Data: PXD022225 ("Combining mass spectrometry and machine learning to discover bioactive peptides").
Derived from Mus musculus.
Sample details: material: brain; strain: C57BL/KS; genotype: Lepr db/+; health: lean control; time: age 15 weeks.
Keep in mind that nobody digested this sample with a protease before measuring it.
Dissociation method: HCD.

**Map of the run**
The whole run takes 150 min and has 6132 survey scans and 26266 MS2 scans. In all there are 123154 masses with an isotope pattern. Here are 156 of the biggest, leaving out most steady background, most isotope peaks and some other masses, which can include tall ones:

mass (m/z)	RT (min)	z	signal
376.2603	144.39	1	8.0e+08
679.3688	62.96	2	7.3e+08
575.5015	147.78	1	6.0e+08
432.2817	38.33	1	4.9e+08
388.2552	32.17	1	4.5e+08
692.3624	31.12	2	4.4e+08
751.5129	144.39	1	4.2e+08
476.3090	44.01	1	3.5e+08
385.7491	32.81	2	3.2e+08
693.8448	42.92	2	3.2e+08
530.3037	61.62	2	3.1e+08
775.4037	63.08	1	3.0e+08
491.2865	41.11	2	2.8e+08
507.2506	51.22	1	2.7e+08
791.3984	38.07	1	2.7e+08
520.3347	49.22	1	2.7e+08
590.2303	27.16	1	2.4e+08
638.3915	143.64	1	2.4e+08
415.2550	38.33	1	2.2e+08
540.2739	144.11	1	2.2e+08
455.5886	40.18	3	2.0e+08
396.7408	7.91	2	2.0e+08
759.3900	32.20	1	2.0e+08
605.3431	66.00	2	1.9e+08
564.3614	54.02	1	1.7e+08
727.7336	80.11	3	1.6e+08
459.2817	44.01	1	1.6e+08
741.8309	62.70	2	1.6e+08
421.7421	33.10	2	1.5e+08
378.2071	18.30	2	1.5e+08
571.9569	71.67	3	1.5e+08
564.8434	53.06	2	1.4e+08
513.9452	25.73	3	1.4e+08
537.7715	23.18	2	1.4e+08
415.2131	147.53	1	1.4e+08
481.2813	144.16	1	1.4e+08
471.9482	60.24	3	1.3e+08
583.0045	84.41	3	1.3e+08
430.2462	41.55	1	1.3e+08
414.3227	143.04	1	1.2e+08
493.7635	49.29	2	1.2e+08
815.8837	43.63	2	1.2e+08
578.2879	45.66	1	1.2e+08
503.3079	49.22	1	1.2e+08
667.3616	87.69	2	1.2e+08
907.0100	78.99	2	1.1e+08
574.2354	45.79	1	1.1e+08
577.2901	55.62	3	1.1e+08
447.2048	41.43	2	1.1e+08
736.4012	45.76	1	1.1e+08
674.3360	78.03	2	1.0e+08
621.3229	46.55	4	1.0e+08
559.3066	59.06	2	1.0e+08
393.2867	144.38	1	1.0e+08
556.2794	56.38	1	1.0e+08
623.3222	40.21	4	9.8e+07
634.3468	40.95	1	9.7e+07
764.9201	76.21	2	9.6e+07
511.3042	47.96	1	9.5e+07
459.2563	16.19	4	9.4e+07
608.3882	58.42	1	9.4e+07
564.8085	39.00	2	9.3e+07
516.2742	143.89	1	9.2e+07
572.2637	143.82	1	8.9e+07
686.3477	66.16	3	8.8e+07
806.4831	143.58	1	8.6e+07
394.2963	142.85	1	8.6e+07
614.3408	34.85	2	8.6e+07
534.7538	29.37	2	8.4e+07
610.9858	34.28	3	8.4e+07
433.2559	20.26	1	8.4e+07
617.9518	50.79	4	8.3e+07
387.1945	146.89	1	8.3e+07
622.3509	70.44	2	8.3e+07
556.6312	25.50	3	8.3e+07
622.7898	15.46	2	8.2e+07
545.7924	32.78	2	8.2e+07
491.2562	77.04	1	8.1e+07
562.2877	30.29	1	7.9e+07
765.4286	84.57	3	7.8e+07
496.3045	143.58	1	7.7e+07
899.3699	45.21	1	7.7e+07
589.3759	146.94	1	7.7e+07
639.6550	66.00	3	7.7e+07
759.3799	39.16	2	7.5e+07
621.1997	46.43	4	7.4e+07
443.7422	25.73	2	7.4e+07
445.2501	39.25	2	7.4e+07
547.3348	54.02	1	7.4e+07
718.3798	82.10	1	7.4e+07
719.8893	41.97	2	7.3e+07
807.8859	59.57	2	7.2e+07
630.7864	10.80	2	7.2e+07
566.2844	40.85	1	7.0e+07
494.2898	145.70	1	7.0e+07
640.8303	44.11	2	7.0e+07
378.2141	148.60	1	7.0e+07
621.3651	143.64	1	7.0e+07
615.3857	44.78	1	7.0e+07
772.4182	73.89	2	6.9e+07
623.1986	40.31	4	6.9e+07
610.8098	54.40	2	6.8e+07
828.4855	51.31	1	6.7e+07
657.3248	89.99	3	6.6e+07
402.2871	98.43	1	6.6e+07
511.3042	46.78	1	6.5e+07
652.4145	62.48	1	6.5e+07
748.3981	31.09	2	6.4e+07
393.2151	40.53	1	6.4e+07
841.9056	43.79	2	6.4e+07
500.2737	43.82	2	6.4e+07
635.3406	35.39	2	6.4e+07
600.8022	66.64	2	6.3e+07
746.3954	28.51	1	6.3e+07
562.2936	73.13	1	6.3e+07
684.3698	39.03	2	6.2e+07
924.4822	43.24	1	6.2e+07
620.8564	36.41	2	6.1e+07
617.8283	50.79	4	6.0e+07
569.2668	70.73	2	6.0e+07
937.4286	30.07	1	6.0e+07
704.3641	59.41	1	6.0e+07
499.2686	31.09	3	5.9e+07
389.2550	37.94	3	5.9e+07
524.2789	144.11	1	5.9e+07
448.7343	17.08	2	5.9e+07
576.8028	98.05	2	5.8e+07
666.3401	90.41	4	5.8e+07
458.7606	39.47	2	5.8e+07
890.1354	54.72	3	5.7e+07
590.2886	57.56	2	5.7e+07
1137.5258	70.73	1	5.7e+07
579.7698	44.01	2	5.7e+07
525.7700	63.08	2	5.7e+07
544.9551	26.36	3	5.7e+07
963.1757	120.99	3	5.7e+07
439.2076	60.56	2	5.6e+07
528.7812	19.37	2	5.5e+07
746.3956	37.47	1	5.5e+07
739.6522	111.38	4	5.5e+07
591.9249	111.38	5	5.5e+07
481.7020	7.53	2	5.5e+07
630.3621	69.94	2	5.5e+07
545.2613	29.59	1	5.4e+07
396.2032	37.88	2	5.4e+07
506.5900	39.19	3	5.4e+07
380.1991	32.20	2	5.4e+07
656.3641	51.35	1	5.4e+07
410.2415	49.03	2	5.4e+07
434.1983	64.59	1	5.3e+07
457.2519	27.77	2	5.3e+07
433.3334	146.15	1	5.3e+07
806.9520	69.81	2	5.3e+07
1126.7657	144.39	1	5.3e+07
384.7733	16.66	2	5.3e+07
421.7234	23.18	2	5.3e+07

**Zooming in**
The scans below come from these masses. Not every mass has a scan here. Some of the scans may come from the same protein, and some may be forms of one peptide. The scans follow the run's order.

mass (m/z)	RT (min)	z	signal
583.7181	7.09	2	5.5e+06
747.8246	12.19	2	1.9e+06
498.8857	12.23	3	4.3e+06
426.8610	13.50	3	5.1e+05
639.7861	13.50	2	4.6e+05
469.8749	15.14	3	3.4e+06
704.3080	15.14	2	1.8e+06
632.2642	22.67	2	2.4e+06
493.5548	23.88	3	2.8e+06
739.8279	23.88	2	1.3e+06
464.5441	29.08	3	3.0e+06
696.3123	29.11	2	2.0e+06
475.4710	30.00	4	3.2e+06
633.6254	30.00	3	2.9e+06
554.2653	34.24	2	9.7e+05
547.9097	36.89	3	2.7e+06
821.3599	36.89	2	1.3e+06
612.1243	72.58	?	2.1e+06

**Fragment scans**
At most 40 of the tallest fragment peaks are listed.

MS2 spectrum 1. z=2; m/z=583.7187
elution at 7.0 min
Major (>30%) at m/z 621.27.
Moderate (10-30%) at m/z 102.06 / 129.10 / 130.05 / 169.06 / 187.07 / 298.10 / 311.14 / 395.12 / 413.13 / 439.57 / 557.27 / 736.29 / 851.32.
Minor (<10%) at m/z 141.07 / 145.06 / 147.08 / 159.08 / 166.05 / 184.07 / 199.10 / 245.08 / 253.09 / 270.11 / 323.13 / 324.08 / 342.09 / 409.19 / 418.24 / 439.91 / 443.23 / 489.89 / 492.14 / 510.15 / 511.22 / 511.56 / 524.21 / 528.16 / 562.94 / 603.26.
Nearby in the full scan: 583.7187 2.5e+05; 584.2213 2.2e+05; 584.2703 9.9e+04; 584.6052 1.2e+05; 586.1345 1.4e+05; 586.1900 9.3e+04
Ranked matches: {"EGEDDPDRSM(ox)": "confident"}
Protein: Chromogranin-A (Chga, P26339)
Explained peaks:
102.06  a1
159.08  a2
166.05  y1
169.06  b2-H2O
187.07  b2
245.08  internal-ED
253.09  y2
298.10  b3-H2O
311.14  y5^2+
409.19  y3
413.13  b4-H2O
524.21  y4
528.16  b5-H2O
557.27  y5-CH4SO
603.26  y5-H2O
621.27  y5
736.29  y6
851.32  y7

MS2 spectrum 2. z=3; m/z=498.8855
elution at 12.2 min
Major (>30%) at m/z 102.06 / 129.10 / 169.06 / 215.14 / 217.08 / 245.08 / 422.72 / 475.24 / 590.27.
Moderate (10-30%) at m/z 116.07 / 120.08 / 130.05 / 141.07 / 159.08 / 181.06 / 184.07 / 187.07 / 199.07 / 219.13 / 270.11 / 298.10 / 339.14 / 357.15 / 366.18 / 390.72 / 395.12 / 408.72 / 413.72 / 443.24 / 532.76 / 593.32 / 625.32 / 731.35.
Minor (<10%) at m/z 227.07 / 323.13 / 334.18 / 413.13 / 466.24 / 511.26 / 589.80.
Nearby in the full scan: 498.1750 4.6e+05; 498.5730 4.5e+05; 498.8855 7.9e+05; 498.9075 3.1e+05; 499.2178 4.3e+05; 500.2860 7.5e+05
Ranked matches: {"EGEDDPDRSM(ox)KLS": "fairly confident"}
Protein: Chromogranin-A (Chga, P26339)
Explained peaks:
102.06  a1
159.08  a2
169.06  b2-H2O
187.07  b2
219.13  y2
298.10  b3-H2O
413.13  b4-H2O
443.24  y8-CH4SO^2+
466.24  y8-H2O^2+
475.24  y8^2+
532.76  y9^2+
590.27  y10^2+
731.35  internal-PDRSM(ox)K

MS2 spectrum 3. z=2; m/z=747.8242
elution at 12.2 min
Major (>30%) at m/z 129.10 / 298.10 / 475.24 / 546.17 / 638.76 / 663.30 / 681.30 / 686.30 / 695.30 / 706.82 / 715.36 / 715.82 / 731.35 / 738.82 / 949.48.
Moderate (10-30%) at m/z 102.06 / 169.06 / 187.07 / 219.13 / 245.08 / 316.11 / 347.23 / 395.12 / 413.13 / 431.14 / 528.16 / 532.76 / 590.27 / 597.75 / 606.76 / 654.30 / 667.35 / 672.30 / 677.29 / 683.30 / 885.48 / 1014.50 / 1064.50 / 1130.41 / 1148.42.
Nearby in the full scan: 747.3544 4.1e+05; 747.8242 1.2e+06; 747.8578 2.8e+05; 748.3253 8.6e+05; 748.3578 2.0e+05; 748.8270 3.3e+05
Same neutral mass as scan 2, in a different charge state and at about the same time. Recurring here: that scan's b2, y2, y8^2+, y9^2+ and y10^2+.
Ranked matches: {"EGEDDPDRSM(ox)KLS": "confident"}
Protein: Chromogranin-A (Chga, P26339)
Explained peaks:
102.06  a1
169.06  b2-H2O
187.07  b2
219.13  y2
245.08  internal-ED
298.10  b3-H2O
316.11  b3
347.23  y3
413.13  b4-H2O
431.14  b4
475.24  y8^2+
528.16  b5-H2O
532.76  y9^2+
546.17  b5
590.27  y10^2+
638.76  b11^2+
683.30  y12^2+
686.30  b12-H2O^2+
695.30  b12^2+
715.82  precursor-CH4SO^2+
731.35  internal-PDRSM(ox)K
738.82  precursor-H2O^2+
885.48  y8-CH4SO
949.48  y8
1064.50  y9
1130.41  b10-H2O
1148.42  b10

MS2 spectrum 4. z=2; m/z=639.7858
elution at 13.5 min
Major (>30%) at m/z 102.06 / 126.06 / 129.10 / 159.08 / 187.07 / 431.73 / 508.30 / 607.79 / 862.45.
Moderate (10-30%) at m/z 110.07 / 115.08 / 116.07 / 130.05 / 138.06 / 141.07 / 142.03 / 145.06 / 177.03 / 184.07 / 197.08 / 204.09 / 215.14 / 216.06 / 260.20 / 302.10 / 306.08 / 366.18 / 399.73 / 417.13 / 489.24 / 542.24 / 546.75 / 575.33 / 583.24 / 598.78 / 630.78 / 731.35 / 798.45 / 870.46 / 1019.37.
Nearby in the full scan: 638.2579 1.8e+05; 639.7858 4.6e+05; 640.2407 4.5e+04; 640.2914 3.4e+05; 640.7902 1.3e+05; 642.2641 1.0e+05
Ranked matches: {"GEDDPDRSM(ox)KL": "fairly confident"}
Protein: Chromogranin-A (Chga, P26339)
Explained peaks:
102.06  immonium E
159.08  a2
187.07  b2
260.20  y2
302.10  b3
399.73  y7-CH4SO^2+
417.13  b4
431.73  y7^2+
489.24  y8^2+
546.75  y9^2+
607.79  precursor-CH4SO^2+
630.78  precursor-H2O^2+
731.35  internal-PDRSM(ox)K
798.45  y7-CH4SO
862.45  y7
1019.37  b9

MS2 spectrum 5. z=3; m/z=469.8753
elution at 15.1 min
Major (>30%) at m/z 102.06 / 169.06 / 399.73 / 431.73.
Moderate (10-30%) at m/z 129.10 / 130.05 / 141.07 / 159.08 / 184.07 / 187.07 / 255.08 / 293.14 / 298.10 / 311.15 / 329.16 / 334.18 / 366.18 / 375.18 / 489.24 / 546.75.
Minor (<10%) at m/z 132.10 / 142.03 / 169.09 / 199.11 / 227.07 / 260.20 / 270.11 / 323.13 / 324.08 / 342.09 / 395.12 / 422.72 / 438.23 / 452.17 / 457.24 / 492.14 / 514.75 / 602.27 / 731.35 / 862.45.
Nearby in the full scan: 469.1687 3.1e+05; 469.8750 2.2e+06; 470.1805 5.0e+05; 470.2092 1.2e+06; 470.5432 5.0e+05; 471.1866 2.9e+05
Compared with scan 3, this peptide measures about 87.03 Da lighter. Recurring here: scan 3's b2. Moved by the same mass, divided by the ion's charge: scan 3's y2 to 132.10 (y1 here), y3 to 260.20 (y2 here), y8 to 862.45 (y7 here), y8^2+ to 431.73 (y7^2+ here), y9^2+ to 489.24 (y8^2+ here).
Ranked matches: {"EGEDDPDRSM(ox)KL": "confident"}
Protein: Chromogranin-A (Chga, P26339)
Explained peaks:
102.06  a1
132.10  y1
159.08  a2
169.06  b2-H2O
187.07  b2
260.20  y2
298.10  b3-H2O
399.73  y7-CH4SO^2+
422.72  y7-H2O^2+
431.73  y7^2+
457.24  y8-CH4SO^2+
489.24  y8^2+
514.75  y9-CH4SO^2+
546.75  y9^2+
602.27  y10-H2O^2+
731.35  internal-PDRSM(ox)K
862.45  y7

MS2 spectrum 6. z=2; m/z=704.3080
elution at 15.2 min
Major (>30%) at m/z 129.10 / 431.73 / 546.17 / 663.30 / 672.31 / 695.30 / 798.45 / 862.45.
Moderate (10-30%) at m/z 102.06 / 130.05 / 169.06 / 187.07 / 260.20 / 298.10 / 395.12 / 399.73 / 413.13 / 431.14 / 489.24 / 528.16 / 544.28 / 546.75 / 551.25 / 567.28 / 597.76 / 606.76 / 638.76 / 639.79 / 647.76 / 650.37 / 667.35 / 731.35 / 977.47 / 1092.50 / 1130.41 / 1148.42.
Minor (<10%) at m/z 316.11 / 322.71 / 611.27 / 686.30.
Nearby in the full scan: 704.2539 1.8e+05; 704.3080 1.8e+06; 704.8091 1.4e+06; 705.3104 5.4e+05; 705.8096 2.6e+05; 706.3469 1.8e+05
Same neutral mass as scan 5, at another charge and at about the same time. The peaks in common include that scan's b2, y2, y7, y7^2+, y8^2+ and y9^2+.
Ranked matches: {"EGEDDPDRSM(ox)KL": "confident"}
Protein: Chromogranin-A (Chga, P26339)
Explained peaks:
102.06  a1
169.06  b2-H2O
187.07  b2
260.20  y2
298.10  b3-H2O
316.11  b3
399.73  y7-CH4SO^2+
413.13  b4-H2O
431.14  b4
431.73  y7^2+
489.24  y8^2+
528.16  b5-H2O
546.17  b5
546.75  y9^2+
611.27  y10^2+
638.76  b11^2+
639.79  y11^2+
650.37  y5
672.31  precursor-CH4SO^2+
695.30  precursor-H2O^2+
731.35  internal-PDRSM(ox)K
798.45  y7-CH4SO
862.45  y7
977.47  y8
1092.50  y9
1130.41  b10-H2O
1148.42  b10

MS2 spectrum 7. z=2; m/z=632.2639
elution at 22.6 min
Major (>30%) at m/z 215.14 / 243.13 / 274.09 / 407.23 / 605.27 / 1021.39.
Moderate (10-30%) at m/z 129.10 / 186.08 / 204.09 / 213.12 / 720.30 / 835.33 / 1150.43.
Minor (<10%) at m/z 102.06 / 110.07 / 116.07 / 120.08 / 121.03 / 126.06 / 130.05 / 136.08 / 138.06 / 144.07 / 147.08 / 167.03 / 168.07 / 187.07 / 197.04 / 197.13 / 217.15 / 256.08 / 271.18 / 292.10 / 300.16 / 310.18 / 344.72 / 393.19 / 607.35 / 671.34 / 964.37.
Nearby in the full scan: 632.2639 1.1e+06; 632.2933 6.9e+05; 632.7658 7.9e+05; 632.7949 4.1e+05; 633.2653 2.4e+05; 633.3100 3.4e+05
Ranked matches: {"LEGEDDPDRSM": "confident"}
Protein: Chromogranin-A (Chga, P26339)
Explained peaks:
102.06  immonium E
187.07  internal-EG
215.14  a2
243.13  b2
300.16  b3
393.19  y3
605.27  y5
720.30  y6
835.33  y7
964.37  y8
1021.39  y9
1150.43  y10

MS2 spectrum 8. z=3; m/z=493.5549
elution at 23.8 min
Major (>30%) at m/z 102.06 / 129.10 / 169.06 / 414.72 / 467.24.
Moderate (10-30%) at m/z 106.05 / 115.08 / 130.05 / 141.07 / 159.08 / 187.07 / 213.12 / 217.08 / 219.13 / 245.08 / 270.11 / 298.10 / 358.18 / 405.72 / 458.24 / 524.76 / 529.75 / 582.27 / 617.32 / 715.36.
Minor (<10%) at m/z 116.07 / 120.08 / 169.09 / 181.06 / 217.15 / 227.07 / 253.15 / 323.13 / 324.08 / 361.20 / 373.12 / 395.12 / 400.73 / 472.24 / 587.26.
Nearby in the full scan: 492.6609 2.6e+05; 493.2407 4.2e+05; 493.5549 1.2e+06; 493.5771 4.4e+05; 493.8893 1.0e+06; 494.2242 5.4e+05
Against scan 3, the neutral mass is about 15.99 Da lighter. Shared peaks include that scan's b2 and y2. Moved by the same mass, divided by the ion's charge: that scan's y8^2+ to 467.24, y9^2+ to 524.76, y10^2+ to 582.27.
Ranked matches: {"EGEDDPDRSMKLS": "confident"}
Protein: Chromogranin-A (Chga, P26339)
Explained peaks:
102.06  a1
106.05  y1
159.08  a2
169.06  b2-H2O
187.07  b2
217.08  internal-ED-CO
219.13  y2
227.07  internal-ED-H2O
245.08  internal-ED
298.10  b3-H2O
361.20  y6^2+
458.24  y8-H2O^2+
467.24  y8^2+
524.76  y9^2+
582.27  y10^2+
587.26  internal-PDRSM
715.36  internal-PDRSMK

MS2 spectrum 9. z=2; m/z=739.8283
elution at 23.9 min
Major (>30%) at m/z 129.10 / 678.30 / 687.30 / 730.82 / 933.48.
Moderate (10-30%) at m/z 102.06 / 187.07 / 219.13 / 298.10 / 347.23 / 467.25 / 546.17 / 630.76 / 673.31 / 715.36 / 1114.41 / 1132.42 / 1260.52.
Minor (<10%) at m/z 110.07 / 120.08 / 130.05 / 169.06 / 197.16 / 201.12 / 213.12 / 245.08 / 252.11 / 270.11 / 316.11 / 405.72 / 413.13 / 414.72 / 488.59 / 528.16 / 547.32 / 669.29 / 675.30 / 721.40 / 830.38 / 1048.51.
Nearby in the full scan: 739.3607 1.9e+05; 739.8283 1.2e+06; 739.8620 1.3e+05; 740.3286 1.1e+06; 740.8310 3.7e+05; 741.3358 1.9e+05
Same neutral mass as scan 8, in a different charge state and at about the same time. Shared peaks include that scan's b2, y2 and y8^2+.
Ranked matches: {"EGEDDPDRSMKLS": "confident"}
Protein: Chromogranin-A (Chga, P26339)
Explained peaks:
102.06  a1
169.06  b2-H2O
187.07  b2
201.12  y2-H2O
219.13  y2
245.08  internal-ED
298.10  b3-H2O
316.11  b3
347.23  y3
413.13  b4-H2O
467.25  y8^2+
528.16  b5-H2O
546.17  b5
630.76  b11^2+
675.30  y12^2+
678.30  b12-H2O^2+
687.30  b12^2+
715.36  internal-PDRSMK
721.40  y6
730.82  precursor-H2O^2+
933.48  y8
1048.51  y9
1114.41  b10-H2O
1132.42  b10
1260.52  b11

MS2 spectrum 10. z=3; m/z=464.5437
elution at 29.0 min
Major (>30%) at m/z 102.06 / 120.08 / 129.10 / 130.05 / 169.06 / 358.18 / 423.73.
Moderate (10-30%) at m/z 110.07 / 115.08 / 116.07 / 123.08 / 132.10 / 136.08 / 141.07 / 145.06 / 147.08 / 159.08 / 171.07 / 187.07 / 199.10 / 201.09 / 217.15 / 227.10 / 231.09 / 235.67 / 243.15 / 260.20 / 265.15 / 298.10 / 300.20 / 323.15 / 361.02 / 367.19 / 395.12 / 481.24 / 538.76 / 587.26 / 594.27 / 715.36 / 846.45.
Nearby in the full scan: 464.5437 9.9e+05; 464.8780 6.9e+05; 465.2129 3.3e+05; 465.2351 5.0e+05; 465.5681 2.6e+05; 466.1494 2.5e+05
Against scan 6, this peptide measures about 15.99 Da lighter. The peaks in common include that scan's b2 and y2. Shifted by that mass, divided by the ion's charge: scan 6's y7 to 846.45, y7^2+ to 423.73, y8^2+ to 481.24, y9^2+ to 538.76.
Ranked matches: {"EGEDDPDRSMKL": "confident"}
Protein: Chromogranin-A (Chga, P26339)
Explained peaks:
102.06  a1
132.10  y1
159.08  a2
169.06  b2-H2O
187.07  b2
260.20  y2
298.10  b3-H2O
423.73  y7^2+
481.24  y8^2+
538.76  y9^2+
587.26  internal-PDRSM
594.27  y10-H2O^2+
715.36  internal-PDRSMK
846.45  y7

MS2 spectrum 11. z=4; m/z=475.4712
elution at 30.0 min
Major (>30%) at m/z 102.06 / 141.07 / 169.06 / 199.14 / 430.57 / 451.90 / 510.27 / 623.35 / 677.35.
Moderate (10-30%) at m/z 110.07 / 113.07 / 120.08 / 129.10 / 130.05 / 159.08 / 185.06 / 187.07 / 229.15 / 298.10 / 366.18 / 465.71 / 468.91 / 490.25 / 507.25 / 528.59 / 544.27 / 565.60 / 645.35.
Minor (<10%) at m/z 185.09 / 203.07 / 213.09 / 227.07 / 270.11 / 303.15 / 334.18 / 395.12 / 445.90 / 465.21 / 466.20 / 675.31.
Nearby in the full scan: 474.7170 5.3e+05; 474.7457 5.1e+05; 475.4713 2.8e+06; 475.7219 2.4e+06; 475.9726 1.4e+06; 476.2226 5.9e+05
Compared with scan 2, this peptide measures about 404.22 Da heavier. The peaks in common include scan 2's b2. Shifted by that mass, divided by the ion's charge: scan 2's y2 to 623.35 (y5 here), y8^2+ to 677.35 (y11^2+ here).
Ranked matches: {"EGEDDPDRSM(ox)KLSFRT": "fairly confident"}
Protein: Chromogranin-A (Chga, P26339)
Explained peaks:
102.06  a1
120.08  immonium F
159.08  a2
169.06  b2-H2O
185.09  internal-DP-CO
187.07  b2
213.09  internal-DP
298.10  b3-H2O
451.90  y11^3+
490.25  y12^3+
510.27  y4
528.59  y13^3+
623.35  y5
645.35  y11-CH4SO^2+
677.35  y11^2+

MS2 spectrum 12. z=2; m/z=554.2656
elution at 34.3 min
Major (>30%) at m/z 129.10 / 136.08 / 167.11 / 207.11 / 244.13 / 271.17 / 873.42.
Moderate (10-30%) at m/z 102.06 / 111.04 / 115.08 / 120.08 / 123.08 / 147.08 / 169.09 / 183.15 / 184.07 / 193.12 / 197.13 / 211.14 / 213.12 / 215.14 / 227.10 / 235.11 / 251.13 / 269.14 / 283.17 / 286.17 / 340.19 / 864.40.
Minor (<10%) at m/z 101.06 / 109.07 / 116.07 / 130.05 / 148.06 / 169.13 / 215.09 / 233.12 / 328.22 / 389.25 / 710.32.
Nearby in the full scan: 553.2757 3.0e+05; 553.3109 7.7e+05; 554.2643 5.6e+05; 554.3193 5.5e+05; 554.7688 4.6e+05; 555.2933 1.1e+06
Ranked matches: {"AYGFRDPGPQ": "fairly confident"}
Protein: Chromogranin-A (Chga, P26339)
Explained peaks:
120.08  immonium F
130.05  y1-NH3
136.08  immonium Y
147.08  y1
207.11  a2
227.10  y2-NH3
235.11  b2
244.13  y2
710.32  b6
864.40  b8
873.42  y8

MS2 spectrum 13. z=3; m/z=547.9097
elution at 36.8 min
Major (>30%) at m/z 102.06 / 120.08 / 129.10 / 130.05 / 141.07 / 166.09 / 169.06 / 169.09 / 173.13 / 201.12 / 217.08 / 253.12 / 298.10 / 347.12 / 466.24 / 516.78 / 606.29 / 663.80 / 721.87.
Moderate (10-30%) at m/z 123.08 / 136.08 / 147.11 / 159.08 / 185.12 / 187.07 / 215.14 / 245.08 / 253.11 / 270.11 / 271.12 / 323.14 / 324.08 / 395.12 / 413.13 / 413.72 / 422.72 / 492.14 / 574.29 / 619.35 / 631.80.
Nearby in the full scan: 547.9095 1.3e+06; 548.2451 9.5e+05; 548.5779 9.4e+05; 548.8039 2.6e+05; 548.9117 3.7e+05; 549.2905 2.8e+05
Against scan 2, this peptide measures about 147.07 Da heavier. Recurring here: that scan's b2. Shifted by that mass, divided by the ion's charge: scan 2's y9^2+ to 606.29 (y10^2+ here), y10^2+ to 663.80 (y11^2+ here).
Ranked matches: {"EGEDDPDRSM(ox)KLSF": "fairly confident"}
Protein: Chromogranin-A (Chga, P26339)
Explained peaks:
102.06  a1
120.08  immonium F
159.08  a2
166.09  y1
169.06  b2-H2O
187.07  b2
253.12  y2
298.10  b3-H2O
413.13  b4-H2O
574.29  y10-CH4SO^2+
606.29  y10^2+
631.80  y11-CH4SO^2+
663.80  y11^2+

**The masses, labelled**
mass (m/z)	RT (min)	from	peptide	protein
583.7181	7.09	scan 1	EGEDDPDRSM(ox)	Chga
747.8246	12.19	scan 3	EGEDDPDRSM(ox)KLS	Chga
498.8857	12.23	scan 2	EGEDDPDRSM(ox)KLS	Chga
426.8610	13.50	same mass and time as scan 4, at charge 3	GEDDPDRSM(ox)KL	Chga
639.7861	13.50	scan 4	GEDDPDRSM(ox)KL	Chga
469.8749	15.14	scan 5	EGEDDPDRSM(ox)KL	Chga
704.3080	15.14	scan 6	EGEDDPDRSM(ox)KL	Chga
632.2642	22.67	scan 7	LEGEDDPDRSM	Chga
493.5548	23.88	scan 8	EGEDDPDRSMKLS	Chga
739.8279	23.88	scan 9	EGEDDPDRSMKLS	Chga
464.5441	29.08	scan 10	EGEDDPDRSMKL	Chga
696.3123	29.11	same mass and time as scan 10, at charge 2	EGEDDPDRSMKL	Chga
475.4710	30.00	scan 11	EGEDDPDRSM(ox)KLSFRT	Chga
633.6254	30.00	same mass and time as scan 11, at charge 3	EGEDDPDRSM(ox)KLSFRT	Chga
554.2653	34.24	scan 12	AYGFRDPGPQ	Chga
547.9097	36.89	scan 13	EGEDDPDRSM(ox)KLSF	Chga
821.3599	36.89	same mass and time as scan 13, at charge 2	EGEDDPDRSM(ox)KLSF	Chga
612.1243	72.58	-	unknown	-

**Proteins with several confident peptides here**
- Scans 1, 2, 3, 4, 5, 6, 7, 8, 9, 10, 11, 12 and 13: 8 peptides of Chromogranin-A (Chga, P26339). These scans cover residues 374-390 and 392-401 of its 463 residues.